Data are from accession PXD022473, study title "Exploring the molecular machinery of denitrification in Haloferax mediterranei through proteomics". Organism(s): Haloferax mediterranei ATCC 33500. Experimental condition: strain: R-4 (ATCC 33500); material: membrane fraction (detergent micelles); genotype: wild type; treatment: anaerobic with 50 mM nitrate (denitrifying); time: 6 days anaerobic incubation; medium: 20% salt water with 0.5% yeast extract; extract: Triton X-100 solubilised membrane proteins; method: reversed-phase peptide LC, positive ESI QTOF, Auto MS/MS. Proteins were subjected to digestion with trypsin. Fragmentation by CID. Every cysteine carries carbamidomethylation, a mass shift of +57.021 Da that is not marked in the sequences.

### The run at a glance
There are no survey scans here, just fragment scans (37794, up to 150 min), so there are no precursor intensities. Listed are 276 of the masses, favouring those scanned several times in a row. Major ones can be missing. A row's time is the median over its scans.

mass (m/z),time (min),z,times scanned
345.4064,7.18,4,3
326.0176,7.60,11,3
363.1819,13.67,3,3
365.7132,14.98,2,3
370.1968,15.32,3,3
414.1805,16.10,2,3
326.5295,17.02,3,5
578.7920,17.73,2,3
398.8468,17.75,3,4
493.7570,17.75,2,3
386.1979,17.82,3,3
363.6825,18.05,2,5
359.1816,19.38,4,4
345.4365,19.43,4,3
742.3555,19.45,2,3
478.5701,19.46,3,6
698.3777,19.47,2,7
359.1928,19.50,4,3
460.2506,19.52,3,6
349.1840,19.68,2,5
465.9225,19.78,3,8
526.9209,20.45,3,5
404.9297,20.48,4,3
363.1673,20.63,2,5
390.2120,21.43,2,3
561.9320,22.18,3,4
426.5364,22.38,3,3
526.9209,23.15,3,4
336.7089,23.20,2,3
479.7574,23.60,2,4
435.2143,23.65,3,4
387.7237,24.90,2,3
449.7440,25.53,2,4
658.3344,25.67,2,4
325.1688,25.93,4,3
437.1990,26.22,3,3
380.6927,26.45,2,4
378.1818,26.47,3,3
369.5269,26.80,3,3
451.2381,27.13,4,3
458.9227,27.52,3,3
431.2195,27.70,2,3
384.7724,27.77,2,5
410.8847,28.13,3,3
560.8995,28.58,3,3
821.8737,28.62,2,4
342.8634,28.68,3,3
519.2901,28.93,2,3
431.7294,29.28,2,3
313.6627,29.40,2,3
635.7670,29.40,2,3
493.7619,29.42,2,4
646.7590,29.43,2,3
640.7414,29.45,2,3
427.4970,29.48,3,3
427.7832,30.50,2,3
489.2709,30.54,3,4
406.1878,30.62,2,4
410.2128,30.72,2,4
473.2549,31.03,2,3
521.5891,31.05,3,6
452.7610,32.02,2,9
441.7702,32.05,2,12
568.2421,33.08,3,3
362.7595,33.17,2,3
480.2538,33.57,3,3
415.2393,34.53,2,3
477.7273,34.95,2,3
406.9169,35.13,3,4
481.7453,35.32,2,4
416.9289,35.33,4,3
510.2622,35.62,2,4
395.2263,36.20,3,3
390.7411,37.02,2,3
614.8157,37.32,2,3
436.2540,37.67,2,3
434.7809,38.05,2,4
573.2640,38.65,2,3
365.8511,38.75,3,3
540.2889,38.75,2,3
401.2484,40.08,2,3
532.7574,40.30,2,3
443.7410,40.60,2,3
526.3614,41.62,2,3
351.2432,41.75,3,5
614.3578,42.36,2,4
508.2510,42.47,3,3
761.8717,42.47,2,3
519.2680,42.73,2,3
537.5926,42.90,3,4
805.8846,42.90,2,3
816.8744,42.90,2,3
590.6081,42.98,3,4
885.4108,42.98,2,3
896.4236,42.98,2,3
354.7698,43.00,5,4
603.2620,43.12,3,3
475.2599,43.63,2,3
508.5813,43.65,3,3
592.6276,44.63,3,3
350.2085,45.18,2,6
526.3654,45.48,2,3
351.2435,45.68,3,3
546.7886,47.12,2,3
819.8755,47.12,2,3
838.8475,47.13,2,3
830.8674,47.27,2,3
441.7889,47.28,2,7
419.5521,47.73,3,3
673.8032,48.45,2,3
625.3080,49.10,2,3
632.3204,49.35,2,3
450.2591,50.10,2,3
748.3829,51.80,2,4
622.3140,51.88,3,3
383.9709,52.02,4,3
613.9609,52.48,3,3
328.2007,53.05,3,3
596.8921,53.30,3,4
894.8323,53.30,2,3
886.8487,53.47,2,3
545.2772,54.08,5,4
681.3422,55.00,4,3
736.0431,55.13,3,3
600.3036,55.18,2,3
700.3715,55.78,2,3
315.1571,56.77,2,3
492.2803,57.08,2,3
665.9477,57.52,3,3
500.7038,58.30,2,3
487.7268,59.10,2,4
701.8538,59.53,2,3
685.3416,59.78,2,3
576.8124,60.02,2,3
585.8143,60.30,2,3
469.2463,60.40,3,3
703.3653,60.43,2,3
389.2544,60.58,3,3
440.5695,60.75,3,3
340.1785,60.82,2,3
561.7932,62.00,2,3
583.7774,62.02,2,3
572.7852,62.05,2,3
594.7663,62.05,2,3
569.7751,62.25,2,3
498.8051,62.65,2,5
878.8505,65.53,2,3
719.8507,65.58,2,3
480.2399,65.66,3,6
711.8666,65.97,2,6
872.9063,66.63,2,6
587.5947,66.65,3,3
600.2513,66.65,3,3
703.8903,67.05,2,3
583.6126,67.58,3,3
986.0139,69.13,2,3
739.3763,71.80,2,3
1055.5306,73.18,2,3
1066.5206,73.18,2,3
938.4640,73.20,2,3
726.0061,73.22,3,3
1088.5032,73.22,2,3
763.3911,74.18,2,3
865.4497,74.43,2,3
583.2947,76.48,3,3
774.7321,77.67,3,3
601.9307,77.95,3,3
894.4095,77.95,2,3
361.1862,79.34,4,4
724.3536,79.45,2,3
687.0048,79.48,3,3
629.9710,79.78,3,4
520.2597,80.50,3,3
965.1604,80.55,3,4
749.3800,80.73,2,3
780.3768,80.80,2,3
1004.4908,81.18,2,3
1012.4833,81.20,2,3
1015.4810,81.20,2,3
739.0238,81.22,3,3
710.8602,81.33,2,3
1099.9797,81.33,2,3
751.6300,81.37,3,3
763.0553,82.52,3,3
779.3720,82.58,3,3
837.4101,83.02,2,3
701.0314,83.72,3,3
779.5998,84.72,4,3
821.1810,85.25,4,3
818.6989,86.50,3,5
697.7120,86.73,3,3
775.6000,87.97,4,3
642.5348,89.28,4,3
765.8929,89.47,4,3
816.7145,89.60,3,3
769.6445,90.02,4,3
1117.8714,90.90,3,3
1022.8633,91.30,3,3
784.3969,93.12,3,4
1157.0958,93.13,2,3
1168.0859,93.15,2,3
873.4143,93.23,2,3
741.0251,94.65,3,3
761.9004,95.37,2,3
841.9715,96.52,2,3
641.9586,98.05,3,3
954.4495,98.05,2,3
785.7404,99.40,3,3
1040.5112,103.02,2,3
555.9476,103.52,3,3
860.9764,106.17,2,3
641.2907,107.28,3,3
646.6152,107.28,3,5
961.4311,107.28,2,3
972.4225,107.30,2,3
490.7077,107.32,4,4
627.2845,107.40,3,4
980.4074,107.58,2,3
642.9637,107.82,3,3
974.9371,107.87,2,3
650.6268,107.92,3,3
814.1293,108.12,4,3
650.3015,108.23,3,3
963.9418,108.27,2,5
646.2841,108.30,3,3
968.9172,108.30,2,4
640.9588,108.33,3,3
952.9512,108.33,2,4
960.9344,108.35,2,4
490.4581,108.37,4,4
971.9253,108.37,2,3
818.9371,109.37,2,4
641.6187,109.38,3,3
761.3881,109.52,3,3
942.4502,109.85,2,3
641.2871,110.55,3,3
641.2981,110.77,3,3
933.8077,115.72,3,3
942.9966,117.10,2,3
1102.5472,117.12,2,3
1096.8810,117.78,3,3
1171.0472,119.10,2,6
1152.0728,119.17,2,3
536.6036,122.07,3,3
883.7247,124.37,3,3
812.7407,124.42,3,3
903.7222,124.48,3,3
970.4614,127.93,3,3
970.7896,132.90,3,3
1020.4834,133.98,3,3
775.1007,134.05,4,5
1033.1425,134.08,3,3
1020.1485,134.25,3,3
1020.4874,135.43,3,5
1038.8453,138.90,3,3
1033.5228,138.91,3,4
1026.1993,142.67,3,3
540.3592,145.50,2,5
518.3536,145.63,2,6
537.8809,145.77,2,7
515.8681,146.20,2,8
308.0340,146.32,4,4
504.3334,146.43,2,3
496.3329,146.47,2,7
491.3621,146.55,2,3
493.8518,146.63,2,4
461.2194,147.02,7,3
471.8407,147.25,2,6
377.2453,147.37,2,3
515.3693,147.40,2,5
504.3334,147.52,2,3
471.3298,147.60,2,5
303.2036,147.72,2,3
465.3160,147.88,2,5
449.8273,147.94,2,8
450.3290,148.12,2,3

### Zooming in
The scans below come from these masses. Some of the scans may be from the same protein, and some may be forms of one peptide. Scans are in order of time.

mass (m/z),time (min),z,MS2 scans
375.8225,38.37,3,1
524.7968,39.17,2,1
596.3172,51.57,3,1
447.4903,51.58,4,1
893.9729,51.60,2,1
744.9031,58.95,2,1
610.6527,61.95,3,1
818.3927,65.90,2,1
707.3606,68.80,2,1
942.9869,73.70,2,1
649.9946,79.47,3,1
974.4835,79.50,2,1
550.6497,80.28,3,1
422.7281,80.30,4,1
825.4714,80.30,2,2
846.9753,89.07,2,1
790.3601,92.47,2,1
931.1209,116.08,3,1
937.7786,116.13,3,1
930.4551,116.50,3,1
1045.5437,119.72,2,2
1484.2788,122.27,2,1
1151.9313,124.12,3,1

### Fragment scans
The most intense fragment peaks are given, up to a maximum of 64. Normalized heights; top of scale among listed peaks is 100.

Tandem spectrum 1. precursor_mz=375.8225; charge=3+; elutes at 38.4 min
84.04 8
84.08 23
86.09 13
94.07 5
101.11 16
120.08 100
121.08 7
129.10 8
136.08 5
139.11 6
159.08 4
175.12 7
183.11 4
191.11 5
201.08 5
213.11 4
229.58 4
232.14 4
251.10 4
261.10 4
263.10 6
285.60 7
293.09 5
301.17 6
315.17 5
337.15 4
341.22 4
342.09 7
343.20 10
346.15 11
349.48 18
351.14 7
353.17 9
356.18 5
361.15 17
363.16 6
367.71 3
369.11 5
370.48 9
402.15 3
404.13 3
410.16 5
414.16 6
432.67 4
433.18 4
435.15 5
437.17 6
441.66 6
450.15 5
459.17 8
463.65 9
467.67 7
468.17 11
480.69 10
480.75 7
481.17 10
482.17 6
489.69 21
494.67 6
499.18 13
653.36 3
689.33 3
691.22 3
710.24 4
Explained peaks: no assignments
Matches: unknown

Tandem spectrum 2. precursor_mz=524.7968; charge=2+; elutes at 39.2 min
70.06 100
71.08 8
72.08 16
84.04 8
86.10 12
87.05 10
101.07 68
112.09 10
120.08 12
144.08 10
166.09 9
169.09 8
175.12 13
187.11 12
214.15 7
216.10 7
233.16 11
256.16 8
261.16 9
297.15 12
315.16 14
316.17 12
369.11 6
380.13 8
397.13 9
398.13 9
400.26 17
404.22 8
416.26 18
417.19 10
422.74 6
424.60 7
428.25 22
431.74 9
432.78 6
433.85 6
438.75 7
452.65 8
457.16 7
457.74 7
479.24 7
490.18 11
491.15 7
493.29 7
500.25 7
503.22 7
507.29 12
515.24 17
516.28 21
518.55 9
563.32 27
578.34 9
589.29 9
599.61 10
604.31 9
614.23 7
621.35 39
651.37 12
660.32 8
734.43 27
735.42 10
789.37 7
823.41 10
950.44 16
Explained peaks:
  175.12 y1
  493.29 y3
  621.35 y5
  734.43 y6
  431.74 y7(2+)
  187.11 b2
  428.25 b4
  604.31 y5-NH3
  297.15 b3-H2O
  400.26 a4
  516.28 parent-NH3(2+)
  72.08 imm(V)
  84.04 imm(Q-NH3)
  86.10 imm(L/I)
  101.07 imm(Q)
  112.09 imm(R-NH3)
  120.08 imm(F)
Matches:
1. VSQIGAFK[Carbamyl]R - 90%
Protein: DUF4352 domain-containing protein (HFX_0588, I3R253)

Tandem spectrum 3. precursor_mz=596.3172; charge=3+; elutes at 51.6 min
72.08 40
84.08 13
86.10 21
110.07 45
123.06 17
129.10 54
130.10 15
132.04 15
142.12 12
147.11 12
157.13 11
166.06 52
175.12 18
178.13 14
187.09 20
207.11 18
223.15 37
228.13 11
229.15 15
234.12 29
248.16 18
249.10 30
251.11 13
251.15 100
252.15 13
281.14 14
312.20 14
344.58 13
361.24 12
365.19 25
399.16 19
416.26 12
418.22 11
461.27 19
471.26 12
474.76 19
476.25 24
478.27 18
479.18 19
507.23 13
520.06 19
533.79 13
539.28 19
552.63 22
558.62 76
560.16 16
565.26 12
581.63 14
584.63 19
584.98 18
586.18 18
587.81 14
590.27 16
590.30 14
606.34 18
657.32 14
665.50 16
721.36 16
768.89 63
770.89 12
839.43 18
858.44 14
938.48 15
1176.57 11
Explained peaks:
  147.11 y1
  248.16 y2
  361.24 y3
  839.43 y7
  938.48 y8
  533.79 y9(2+)
  768.89 y14(2+)
  558.62 y15(3+)
  251.15 b2
  365.19 b3
  478.27 b4
  606.34 b6
  721.36 b7
  474.76 b9(2+)
  539.28 b10(2+)
  129.10 y1-H2O
  223.15 a2
  590.30 parent-H2O(3+)
  479.18 internal ESFD
  72.08 imm(V)
  84.08 imm(K-NH3)
  86.10 imm(L/I)
  110.07 imm(H)
Matches:
1. IHNIAGDKVESFDLTK - 99%
Protein: Flavin-dependent dehydrogenase (ydiS, I3R859)

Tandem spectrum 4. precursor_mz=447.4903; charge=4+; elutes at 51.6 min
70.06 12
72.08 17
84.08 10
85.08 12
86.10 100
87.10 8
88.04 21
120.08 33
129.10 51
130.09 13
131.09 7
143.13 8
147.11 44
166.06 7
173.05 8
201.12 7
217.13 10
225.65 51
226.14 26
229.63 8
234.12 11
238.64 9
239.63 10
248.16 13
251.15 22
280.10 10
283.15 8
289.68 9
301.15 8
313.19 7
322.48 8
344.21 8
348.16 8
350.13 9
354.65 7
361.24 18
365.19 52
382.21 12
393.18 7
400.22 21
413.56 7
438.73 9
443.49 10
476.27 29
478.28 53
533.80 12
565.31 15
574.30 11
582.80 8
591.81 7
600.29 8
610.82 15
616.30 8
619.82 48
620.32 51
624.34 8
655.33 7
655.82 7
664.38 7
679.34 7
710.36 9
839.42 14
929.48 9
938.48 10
Same neutral mass as scan 3, at another charge and at about the same time. Recurring here: that scan's b3, b4, y1, y2, y3, y7, y8 and y9(2+).
Explained peaks:
  147.11 y1
  248.16 y2
  361.24 y3
  476.27 y4
  238.64 y4(2+)
  710.36 y6
  839.42 y7
  938.48 y8
  533.80 y9(2+)
  619.82 y11(2+)
  655.33 y12(2+)
  251.15 b2
  365.19 b3
  478.28 b4
  582.80 b11(2+)
  129.10 y1-H2O
  130.09 y1-NH3
  610.82 y11-H2O(2+)
  348.16 b3-NH3
  574.30 b11-NH3(2+)
  173.05 internal GD
  350.13 internal SFD
  400.22 internal GDKV
  72.08 imm(V)
  84.08 imm(K-NH3)
  86.10 imm(L/I)
  88.04 imm(D)
  120.08 imm(F)
  87.10 imm(L/I) 13C
  620.32 y11(2+) 13C
Matches:
1. IHNIAGDKVESFDLTK - 99%
Protein: Flavin-dependent dehydrogenase (ydiS, I3R859)

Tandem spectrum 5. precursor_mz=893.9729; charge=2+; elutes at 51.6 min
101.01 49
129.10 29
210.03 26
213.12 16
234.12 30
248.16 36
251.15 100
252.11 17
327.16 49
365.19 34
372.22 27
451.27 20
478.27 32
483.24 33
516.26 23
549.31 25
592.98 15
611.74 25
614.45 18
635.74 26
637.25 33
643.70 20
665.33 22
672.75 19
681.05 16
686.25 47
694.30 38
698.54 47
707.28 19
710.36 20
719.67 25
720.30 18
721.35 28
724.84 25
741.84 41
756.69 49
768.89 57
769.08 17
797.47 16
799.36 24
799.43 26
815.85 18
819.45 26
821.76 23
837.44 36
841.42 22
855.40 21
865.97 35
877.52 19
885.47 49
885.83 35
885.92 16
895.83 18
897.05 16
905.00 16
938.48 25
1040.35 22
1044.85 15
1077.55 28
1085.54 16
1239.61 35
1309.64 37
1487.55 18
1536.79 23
Same neutral mass as scan 4, in a different charge state and at about the same time. The peaks in common include scan 4's b2, b3, b4, y2, y6 and y8.
Explained peaks:
  248.16 y2
  710.36 y6
  938.48 y8
  1309.64 y12
  1536.79 y14
  768.89 y14(2+)
  251.15 b2
  365.19 b3
  478.27 b4
  549.31 b5
  721.35 b7
  1077.55 b10
  129.10 y1-H2O
Matches:
1. IHNIAGDKVESFDLTK - 99%
Protein: Flavin-dependent dehydrogenase (ydiS, I3R859)

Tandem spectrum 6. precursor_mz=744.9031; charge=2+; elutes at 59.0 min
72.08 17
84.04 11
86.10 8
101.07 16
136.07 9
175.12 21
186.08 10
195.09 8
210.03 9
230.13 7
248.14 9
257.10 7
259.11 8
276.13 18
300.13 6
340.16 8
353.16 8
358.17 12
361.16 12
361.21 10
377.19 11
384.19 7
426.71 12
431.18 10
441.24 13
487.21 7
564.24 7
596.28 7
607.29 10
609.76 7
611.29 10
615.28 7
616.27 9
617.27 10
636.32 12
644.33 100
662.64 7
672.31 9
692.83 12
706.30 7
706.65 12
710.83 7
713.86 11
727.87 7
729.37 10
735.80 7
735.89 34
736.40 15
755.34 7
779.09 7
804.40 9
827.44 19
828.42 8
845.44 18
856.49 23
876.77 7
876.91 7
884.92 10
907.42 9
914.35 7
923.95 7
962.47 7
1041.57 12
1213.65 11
Explained peaks:
  175.12 y1
  361.21 y3
  644.33 y6
  856.49 y8
  1041.57 y10
  1213.65 y12
  276.13 b2
  377.19 b3
  845.44 b8
  259.11 b2-NH3
  431.18 b4-NH3
  615.28 b6-H2O
  616.27 b6-NH3
  729.37 b7-NH3
  827.44 b8-H2O
  828.42 b8-NH3
  248.14 a2
  735.89 parent-H2O(2+)
  358.17 internal TAGQ
  72.08 imm(V)
  84.04 imm(E-H2O)
  86.10 imm(L/I)
Matches:
1. QFTAGQLVPGEVSR - 90%
Protein: DUF4352 domain-containing protein (HFX_0588, I3R253)

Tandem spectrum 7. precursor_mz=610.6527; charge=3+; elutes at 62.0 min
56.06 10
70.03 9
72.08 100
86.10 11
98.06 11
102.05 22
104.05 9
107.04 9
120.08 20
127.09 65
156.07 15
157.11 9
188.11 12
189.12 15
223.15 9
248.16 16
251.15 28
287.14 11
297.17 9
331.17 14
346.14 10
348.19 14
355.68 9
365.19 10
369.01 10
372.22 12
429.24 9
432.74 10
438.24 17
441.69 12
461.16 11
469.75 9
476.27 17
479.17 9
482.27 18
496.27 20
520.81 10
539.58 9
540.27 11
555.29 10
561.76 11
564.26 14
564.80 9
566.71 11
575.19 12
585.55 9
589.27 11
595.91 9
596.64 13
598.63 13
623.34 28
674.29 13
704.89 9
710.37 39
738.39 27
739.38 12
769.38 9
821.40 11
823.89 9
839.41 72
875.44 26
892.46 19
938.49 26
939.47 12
Against scan 4, the neutral mass is about 43.00 Da heavier. Shared peaks include scan 4's b2, b3, y2, y4, y6, y7 and y8. Shifted by that mass, divided by the ion's charge: that scan's y9(2+) to 555.29.
Explained peaks:
  248.16 y2
  476.27 y4
  623.34 y5
  710.37 y6
  839.41 y7
  938.49 y8
  469.75 y8(2+)
  555.29 y9(2+)
  251.15 b2
  365.19 b3
  892.46 b8
  496.27 b9(2+)
  821.40 y7-H2O
  875.44 b8-NH3
  223.15 a2
  287.14 internal DK[Carbamyl]
  479.17 internal ESFD
  72.08 imm(V)
  86.10 imm(L/I)
  102.05 imm(E)
Matches:
1. IHNIAGDK[Carbamyl]VESFDLTK - 90%
Protein: Flavin-dependent dehydrogenase (ydiS, I3R859)

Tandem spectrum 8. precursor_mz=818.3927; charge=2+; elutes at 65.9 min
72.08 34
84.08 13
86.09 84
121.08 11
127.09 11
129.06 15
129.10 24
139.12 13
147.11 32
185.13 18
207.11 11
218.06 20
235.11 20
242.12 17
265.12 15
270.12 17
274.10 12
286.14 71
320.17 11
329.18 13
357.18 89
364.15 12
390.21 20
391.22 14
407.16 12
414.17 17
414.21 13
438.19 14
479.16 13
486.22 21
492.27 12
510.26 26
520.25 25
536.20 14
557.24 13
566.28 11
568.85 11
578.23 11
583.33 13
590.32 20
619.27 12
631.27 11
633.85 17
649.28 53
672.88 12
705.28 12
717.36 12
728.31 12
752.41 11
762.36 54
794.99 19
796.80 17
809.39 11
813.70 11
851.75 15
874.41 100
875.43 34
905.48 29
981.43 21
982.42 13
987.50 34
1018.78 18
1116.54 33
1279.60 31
Explained peaks:
  147.11 y1
  874.41 y8
  987.50 y9
  1116.54 y10
  1279.60 y11
  286.14 b3
  357.18 b4
  649.28 b6
  762.36 b7
  631.27 b6-H2O
  329.18 a4
  809.39 parent-H2O(2+)
  235.11 internal AY
  86.09 imm(L/I)
Matches:
1. GDLAYEIPEDASDLK - 90%
Protein: DUF4352 domain-containing protein (HFX_0588, I3R253)

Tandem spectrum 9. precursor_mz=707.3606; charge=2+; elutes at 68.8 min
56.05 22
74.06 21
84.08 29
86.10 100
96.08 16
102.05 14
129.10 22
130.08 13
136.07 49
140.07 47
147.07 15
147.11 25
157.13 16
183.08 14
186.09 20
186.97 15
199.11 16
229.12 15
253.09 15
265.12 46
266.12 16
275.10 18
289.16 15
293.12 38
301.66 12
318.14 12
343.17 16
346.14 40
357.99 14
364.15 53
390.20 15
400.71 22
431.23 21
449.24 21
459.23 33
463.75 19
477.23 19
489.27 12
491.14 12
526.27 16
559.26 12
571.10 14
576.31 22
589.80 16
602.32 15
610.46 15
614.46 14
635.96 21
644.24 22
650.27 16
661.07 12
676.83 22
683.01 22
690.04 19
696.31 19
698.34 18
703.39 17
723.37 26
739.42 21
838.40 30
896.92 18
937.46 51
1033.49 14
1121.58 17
Explained peaks:
  147.11 y1
  390.20 y3
  489.27 y4
  723.37 y6
  937.46 y8
  1121.58 y10
  293.12 b2
  364.15 b3
  477.23 b4
  576.31 b5
  838.40 b7
  275.10 b2-H2O
  346.14 b3-H2O
  459.23 b4-H2O
  102.05 a1
  265.12 a2
  449.24 a4
  698.34 parent-H2O(2+)
  229.12 internal VE
  84.08 imm(K-NH3)
  86.10 imm(L/I)
  136.07 imm(Y)
Matches:
1. EYAIVDFSVENK - 90%
Protein: DUF4352 domain-containing protein (HFX_0588, I3R253)

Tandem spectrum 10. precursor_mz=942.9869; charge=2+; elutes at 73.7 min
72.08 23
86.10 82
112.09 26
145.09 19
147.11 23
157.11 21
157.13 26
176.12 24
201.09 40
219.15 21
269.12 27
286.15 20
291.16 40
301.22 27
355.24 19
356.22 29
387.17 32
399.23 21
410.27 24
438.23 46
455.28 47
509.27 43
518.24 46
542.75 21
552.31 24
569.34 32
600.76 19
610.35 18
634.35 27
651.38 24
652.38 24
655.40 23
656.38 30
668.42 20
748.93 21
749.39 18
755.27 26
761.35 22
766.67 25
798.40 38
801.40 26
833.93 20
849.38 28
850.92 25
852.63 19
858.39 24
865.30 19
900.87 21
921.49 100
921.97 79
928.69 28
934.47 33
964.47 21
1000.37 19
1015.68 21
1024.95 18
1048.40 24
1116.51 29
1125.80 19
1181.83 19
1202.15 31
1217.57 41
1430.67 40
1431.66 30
Explained peaks: no assignments
Matches: not identified

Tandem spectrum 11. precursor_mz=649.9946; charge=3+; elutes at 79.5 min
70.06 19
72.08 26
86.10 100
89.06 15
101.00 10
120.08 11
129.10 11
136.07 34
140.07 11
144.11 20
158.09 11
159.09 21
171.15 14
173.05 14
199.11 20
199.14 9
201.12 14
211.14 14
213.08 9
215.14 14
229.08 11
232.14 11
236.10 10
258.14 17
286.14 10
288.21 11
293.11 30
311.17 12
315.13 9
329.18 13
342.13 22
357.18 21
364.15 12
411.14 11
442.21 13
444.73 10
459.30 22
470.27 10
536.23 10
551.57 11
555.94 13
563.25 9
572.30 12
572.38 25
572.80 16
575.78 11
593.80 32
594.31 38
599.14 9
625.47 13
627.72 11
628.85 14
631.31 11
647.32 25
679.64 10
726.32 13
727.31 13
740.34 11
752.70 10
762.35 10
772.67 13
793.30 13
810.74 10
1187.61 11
Explained peaks:
  288.21 y2
  459.30 y3
  572.38 y4
  593.80 y10(2+)
  286.14 b3
  357.18 b4
  762.35 b7
  158.09 y1-NH3
  258.14 a3
  342.13 internal PED
  364.15 internal AYE
  70.06 imm(P)
  86.10 imm(L/I)
  136.07 imm(Y)
  594.31 y10(2+) 13C
Matches:
1. GDLAYEIPEDASDLK[Carbamyl]LR - 40%
Protein: DUF4352 domain-containing protein (HFX_0588, I3R253), if the peptide is right

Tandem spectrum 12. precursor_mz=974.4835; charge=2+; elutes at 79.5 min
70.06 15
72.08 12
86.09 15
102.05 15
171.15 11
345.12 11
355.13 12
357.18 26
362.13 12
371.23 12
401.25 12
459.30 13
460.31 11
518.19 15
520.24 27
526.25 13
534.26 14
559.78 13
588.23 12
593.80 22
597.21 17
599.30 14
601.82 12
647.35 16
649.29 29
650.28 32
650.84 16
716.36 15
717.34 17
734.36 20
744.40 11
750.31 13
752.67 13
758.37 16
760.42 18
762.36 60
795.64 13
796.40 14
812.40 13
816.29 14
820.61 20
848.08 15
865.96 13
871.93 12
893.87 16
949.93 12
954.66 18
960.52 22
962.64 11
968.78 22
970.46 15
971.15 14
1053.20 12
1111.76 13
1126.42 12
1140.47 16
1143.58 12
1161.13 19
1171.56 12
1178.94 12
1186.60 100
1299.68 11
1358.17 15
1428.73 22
Explained peaks:
  459.30 y3
  960.52 y8
  1186.60 y10
  593.80 y10(2+)
  1299.68 y11
  1428.73 y12
  796.40 y13(2+)
  357.18 b4
  520.24 b5
  649.29 b6
  762.36 b7
  970.46 b9-H2O
  70.06 imm(P)
  86.09 imm(L/I)
Matches:
1. GDLAYEIPEDASDLK[Carbamyl]LR - 40%
Protein: DUF4352 domain-containing protein (HFX_0588, I3R253), if the peptide is right

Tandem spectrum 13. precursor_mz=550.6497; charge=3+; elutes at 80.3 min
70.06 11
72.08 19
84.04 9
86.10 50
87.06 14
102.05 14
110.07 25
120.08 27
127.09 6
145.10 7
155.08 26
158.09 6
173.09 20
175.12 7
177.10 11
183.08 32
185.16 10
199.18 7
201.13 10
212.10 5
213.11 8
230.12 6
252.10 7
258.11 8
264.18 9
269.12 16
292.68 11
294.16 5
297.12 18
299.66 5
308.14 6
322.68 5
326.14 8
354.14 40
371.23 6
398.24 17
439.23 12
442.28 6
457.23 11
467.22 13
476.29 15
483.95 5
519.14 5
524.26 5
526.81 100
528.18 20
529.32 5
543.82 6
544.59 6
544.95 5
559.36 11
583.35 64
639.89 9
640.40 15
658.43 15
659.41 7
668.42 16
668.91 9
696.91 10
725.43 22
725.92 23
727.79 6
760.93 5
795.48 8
Explained peaks:
  175.12 y1
  559.36 y5
  658.43 y6
  795.48 y7
  398.24 y7(2+)
  476.29 y9(2+)
  526.81 y10(2+)
  583.35 y11(2+)
  639.89 y12(2+)
  668.42 y13(2+)
  696.91 y14(2+)
  725.43 y15(2+)
  483.95 y15(3+)
  258.11 b3
  659.41 y13-H2O(2+)
  183.08 b2-H2O
  297.12 b4-H2O
  354.14 b5-H2O
  467.22 b6-H2O
  102.05 a1
  173.09 a2
  294.16 internal GVH
  72.08 imm(V)
  86.10 imm(L/I)
  110.07 imm(H)
Matches:
1. EAGGGLLTGVHVTGLLR - 99%
Protein: Flavin-dependent dehydrogenase (ydiS, I3R859)

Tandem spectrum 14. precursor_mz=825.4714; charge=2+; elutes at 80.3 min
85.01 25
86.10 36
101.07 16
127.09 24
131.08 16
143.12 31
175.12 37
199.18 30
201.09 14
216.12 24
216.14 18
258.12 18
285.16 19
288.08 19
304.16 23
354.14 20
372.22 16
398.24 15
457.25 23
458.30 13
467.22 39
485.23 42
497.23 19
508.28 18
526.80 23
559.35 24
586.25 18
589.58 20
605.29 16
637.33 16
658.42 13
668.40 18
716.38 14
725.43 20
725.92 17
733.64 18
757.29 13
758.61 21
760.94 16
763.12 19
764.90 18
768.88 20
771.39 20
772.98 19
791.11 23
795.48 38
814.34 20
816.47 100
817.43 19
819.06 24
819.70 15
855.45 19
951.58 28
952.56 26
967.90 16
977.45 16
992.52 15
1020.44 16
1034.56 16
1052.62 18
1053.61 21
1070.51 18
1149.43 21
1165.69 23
The same neutral mass as scan 13, in a different charge state and at about the same time. The peaks in common include that scan's y1, y5, y6, y7, y10(2+), y13(2+) and y15(2+).
Explained peaks:
  175.12 y1
  458.30 y4
  559.35 y5
  658.42 y6
  795.48 y7
  951.58 y9
  1052.62 y10
  526.80 y10(2+)
  1165.69 y11
  668.40 y13(2+)
  725.43 y15(2+)
  760.94 y16(2+)
  201.09 b2
  485.23 b6
  855.45 b10
  992.52 b11
  354.14 b5-H2O
  467.22 b6-H2O
  816.47 parent-H2O(2+)
  86.10 imm(L/I)
Matches:
1. EAGGGLLTGVHVTGLLR - 99%
Protein: Flavin-dependent dehydrogenase (ydiS, I3R859)

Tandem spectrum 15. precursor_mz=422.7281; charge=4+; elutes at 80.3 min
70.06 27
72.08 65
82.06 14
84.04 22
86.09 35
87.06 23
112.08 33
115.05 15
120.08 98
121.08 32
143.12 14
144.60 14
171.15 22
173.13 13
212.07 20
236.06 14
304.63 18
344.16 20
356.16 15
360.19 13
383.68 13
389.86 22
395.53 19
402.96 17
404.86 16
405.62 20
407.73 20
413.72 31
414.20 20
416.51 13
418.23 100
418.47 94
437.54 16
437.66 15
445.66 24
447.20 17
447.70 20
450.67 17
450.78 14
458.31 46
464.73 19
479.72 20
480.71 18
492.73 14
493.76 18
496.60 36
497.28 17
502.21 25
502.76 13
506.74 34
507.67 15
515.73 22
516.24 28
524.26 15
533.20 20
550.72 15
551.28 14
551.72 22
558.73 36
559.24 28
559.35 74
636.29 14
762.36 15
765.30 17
Explained peaks: no assignments
Matches: unassigned

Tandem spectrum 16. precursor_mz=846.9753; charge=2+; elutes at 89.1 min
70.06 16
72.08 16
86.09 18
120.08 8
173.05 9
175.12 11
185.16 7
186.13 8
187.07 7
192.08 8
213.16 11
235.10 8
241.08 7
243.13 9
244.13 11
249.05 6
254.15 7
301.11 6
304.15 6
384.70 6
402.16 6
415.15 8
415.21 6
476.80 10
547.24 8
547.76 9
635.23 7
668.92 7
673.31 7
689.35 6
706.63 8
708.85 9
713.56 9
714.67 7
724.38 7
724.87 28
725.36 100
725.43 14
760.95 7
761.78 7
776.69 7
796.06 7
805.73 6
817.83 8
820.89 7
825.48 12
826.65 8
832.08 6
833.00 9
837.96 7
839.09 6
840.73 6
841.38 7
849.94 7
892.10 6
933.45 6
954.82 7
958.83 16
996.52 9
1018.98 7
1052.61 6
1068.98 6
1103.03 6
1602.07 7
Explained peaks:
  175.12 y1
  1052.61 y10
  725.43 y15(2+)
  760.95 y16(2+)
  173.05 b1
  301.11 b3
  415.15 b5
  837.96 parent-H2O(2+)
  72.08 imm(V)
  86.09 imm(L/I)
Matches:
1. [Carbamyl]-EAGGGLLTGVHVTGLLR - 40%
Protein: Flavin-dependent dehydrogenase (ydiS, I3R859), if the peptide is right

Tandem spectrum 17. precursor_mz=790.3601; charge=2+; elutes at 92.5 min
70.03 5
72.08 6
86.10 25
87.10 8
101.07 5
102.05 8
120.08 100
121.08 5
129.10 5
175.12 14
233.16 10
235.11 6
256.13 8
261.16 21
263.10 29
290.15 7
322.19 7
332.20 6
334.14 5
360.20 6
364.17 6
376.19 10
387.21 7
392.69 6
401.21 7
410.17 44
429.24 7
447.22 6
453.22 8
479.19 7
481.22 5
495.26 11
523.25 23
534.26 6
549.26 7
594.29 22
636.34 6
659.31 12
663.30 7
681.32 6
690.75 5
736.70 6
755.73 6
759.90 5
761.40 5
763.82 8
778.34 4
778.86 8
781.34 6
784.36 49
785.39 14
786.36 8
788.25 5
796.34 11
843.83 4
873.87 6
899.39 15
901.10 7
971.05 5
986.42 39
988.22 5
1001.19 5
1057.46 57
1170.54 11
Explained peaks:
  175.12 y1
  290.15 y2
  453.22 y3
  784.36 y6
  392.69 y6(2+)
  899.39 y7
  986.42 y8
  1057.46 y9
  1170.54 y10
  659.31 y11(2+)
  263.10 b2
  410.17 b3
  523.25 b4
  594.29 b5
  681.32 b6
  796.34 b7
  778.34 b7-H2O
  235.11 a2
  781.34 parent-H2O(2+)
  233.16 internal FL-CO
  261.16 internal FL
  376.19 internal DFL
  447.22 internal DFLA
  86.10 imm(L/I)
  120.08 imm(F)
Matches:
1. FDFLASDPFSYDR - 99%
Protein: DUF4352 domain-containing protein (HFX_0588, I3R253)

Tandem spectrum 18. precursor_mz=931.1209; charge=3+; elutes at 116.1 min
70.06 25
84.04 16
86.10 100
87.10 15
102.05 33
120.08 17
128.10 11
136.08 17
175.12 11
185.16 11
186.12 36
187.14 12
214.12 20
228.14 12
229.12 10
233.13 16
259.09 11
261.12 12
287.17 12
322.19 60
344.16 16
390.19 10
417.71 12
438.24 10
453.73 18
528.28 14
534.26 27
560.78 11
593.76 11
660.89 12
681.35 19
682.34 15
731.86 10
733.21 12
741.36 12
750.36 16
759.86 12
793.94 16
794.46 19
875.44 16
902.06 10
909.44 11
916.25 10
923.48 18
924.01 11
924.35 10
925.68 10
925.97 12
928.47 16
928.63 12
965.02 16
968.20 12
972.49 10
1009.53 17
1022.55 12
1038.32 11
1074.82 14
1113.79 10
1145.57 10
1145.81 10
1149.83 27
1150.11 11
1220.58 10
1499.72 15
Explained peaks:
  175.12 y1
  322.19 y2
  534.26 y4
  681.35 y5
  909.44 y7
  214.12 b2
  528.28 b6
  1220.58 b12
  741.36 y12-NH3(2+)
  186.12 a2
  70.06 imm(P)
  86.10 imm(L/I)
  102.05 imm(E)
  120.08 imm(F)
  136.08 imm(Y)
  87.10 imm(L/I) 13C
Matches:
1. NVSGGLIYAEESAPYTIDDLFPDFR via the M+2 peak - 85%
Protein: Flavin-dependent dehydrogenase (ydiS, I3R859)

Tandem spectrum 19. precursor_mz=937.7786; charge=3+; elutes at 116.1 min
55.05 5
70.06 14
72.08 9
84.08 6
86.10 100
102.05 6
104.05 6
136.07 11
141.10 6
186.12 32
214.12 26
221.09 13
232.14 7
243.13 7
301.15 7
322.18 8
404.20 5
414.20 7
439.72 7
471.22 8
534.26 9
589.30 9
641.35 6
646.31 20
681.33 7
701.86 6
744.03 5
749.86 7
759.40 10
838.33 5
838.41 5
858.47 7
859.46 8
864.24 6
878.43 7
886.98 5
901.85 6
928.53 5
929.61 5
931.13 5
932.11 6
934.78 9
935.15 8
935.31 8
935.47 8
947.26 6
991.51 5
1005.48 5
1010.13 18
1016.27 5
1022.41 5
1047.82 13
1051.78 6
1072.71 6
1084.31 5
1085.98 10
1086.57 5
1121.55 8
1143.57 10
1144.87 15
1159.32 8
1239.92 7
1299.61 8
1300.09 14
Explained peaks:
  322.18 y2
  534.26 y4
  681.33 y5
  749.86 y12(2+)
  1085.98 y18(2+)
  1299.61 y23(2+)
  214.12 b2
  301.15 b3
  641.35 b7
  186.12 a2
  70.06 imm(P)
  72.08 imm(V)
  86.10 imm(L/I)
  136.07 imm(Y)
Matches:
1. NVSGGLIYAEESAPYTIDDLFPDFR plus a sodium ion in place of a proton (+21.982 Da), site not determined - 40%
Protein: Flavin-dependent dehydrogenase (ydiS, I3R859), if the peptide is right

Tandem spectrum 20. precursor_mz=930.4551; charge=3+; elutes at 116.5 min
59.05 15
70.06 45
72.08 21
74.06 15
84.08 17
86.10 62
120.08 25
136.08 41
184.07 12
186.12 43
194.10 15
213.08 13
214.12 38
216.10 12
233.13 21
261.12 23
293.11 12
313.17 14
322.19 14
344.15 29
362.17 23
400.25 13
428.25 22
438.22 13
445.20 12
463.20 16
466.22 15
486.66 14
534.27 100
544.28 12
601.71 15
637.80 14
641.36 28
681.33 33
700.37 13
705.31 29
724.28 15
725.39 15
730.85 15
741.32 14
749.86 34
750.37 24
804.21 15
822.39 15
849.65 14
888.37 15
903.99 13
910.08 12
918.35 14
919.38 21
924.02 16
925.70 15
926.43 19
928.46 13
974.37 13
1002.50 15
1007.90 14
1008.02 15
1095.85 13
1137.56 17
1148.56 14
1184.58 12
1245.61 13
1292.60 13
Explained peaks:
  322.19 y2
  534.27 y4
  681.33 y5
  1137.56 y9
  749.86 y12(2+)
  214.12 b2
  641.36 b7
  186.12 a2
  362.17 internal PYT
  705.31 internal PYTIDD
  70.06 imm(P)
  72.08 imm(V)
  74.06 imm(T)
  86.10 imm(L/I)
  120.08 imm(F)
  136.08 imm(Y)
Matches:
1. NVSGGLIYAEESAPYTIDDLFPDFR - 90%
Protein: Flavin-dependent dehydrogenase (ydiS, I3R859)

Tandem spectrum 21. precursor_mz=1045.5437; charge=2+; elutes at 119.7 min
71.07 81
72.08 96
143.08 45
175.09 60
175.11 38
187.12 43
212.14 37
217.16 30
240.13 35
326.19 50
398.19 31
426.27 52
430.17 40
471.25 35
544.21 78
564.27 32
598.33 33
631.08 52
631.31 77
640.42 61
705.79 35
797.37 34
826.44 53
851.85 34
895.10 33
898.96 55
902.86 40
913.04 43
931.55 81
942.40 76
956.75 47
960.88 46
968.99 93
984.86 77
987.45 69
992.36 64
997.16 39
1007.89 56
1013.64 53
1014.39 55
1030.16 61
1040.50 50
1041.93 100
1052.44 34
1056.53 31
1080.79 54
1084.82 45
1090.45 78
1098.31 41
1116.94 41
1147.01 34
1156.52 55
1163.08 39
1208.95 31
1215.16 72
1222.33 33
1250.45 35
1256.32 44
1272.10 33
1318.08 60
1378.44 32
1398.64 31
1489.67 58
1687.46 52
Explained peaks: no assignments
Matches: none found

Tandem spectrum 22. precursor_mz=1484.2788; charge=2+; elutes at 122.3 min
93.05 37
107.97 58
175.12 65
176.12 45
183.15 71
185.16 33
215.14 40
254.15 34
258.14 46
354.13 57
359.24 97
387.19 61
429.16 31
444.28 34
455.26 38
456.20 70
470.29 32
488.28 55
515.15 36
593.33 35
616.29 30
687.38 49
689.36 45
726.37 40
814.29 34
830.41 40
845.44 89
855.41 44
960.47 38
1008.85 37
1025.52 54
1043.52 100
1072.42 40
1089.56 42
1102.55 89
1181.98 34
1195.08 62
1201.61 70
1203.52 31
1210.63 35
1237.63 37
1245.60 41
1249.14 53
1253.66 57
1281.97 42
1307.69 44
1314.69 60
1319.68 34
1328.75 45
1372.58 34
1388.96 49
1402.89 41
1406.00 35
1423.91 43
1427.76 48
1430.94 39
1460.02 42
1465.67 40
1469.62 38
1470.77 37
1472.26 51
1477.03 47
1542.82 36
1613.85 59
Explained peaks:
  175.12 y1
  359.24 y3
  488.28 y4
  689.36 y6
  845.44 y8
  960.47 y9
  1102.55 y11
  1201.61 y12
  1314.69 y13
  1427.76 y14
  1542.82 y15
  1613.85 y16
  470.29 b5
  1043.52 b10
  1253.66 b12
  1025.52 b10-H2O
  185.16 a2
  258.14 internal GVT
Matches:
1. IVGVTTDELDPITADIIVAADGVNSELAR - 99%
Protein: Flavin-dependent dehydrogenase (ydiS, I3R859)

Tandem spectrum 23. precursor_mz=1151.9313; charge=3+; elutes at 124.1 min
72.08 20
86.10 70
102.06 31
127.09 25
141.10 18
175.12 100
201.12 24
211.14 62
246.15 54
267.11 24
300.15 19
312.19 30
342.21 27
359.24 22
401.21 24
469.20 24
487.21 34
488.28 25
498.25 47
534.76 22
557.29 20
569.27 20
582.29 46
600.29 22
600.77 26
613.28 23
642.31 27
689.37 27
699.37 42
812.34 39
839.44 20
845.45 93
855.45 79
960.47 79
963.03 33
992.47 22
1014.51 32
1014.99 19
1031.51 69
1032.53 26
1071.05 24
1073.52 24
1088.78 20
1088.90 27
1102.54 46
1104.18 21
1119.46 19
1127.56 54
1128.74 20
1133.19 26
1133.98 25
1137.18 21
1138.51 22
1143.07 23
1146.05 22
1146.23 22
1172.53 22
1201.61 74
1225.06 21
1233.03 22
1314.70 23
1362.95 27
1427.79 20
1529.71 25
Relative to scan 22, the neutral mass is about 486.23 Da heavier. The peaks in common include that scan's y3, y4, y8, y9, y11, y12, y13 and y14.
Explained peaks:
  175.12 y1
  246.15 y2
  359.24 y3
  488.28 y4
  845.45 y8
  960.47 y9
  1031.51 y10
  1102.54 y11
  1201.61 y12
  1314.70 y13
  1427.79 y14
  963.03 y19(2+)
  487.21 b4
  600.29 b5
  699.37 b6
  855.45 b8
  1529.71 b14
  342.21 y3-NH3
  469.20 b4-H2O
  582.29 b5-H2O
  642.31 b12-H2O(2+)
  1146.23 parent-NH3(3+)
  201.12 internal VT
  211.14 internal PI
  300.15 internal ADI
  312.19 internal PIT
  498.25 internal PITAD
  72.08 imm(V)
  86.10 imm(L/I)
  102.06 imm(E)
Matches:
1. [Carbamyl]-EEGKIVGVTTDELDPITADIIVAADGVNSELAR - 55%
2. EEGK[Carbamyl]IVGVTTDELDPITADIIVAADGVNSELAR - 30%
The site of the modification is ambiguous.
Protein: Flavin-dependent dehydrogenase (ydiS, I3R859)

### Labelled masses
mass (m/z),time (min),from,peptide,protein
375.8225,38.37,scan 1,unknown,-
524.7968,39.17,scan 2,VSQIGAFK[Carbamyl]R,DUF4352 domain-containing protein (I3R253)
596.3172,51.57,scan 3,IHNIAGDKVESFDLTK,ydiS
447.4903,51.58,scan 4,IHNIAGDKVESFDLTK,ydiS
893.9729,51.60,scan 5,IHNIAGDKVESFDLTK,ydiS
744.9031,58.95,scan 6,QFTAGQLVPGEVSR,DUF4352 domain-containing protein (I3R253)
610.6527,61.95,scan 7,IHNIAGDK[Carbamyl]VESFDLTK,ydiS
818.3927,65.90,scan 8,GDLAYEIPEDASDLK,DUF4352 domain-containing protein (I3R253)
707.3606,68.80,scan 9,EYAIVDFSVENK,DUF4352 domain-containing protein (I3R253)
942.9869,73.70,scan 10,unknown,-
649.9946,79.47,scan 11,GDLAYEIPEDASDLK[Carbamyl]LR (only a guess),"DUF4352 domain-containing protein (I3R253), if the peptide is right"
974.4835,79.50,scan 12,GDLAYEIPEDASDLK[Carbamyl]LR (only a guess),"DUF4352 domain-containing protein (I3R253), if the peptide is right"
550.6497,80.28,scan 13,EAGGGLLTGVHVTGLLR,ydiS
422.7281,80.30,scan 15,unknown,-
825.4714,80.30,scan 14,EAGGGLLTGVHVTGLLR,ydiS
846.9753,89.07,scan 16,[Carbamyl]-EAGGGLLTGVHVTGLLR (only a guess),"ydiS, if the peptide is right"
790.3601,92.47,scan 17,FDFLASDPFSYDR,DUF4352 domain-containing protein (I3R253)
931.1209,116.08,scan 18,NVSGGLIYAEESAPYTIDDLFPDFR via the M+2 peak,ydiS
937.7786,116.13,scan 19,"NVSGGLIYAEESAPYTIDDLFPDFR, carrying a sodium ion in place of a proton (+21.982 Da) at an undetermined site (only a guess)","ydiS, if the peptide is right"
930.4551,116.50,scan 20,NVSGGLIYAEESAPYTIDDLFPDFR,ydiS
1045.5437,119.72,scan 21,unknown,-
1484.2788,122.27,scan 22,IVGVTTDELDPITADIIVAADGVNSELAR,ydiS
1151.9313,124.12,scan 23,[Carbamyl]-EEGKIVGVTTDELDPITADIIVAADGVNSELAR (site uncertain),ydiS

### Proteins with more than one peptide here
- Scans 2, 6, 8, 9 and 17: 5 peptides of DUF4352 domain-containing protein (HFX_0588, I3R253). These scans cover residues 88-96, 149-177, 180-192 and 250-261 of its 344 residues. Scans 11 and 12 may belong here too.
- Scans 3, 4, 5, 7, 13, 14, 18, 20, 22 and 23: 5 peptides of Flavin-dependent dehydrogenase (ydiS, I3R859). These scans cover residues 45-69, 82-97 and 128-177 of its 554 residues. Scans 16 and 19 may belong here too.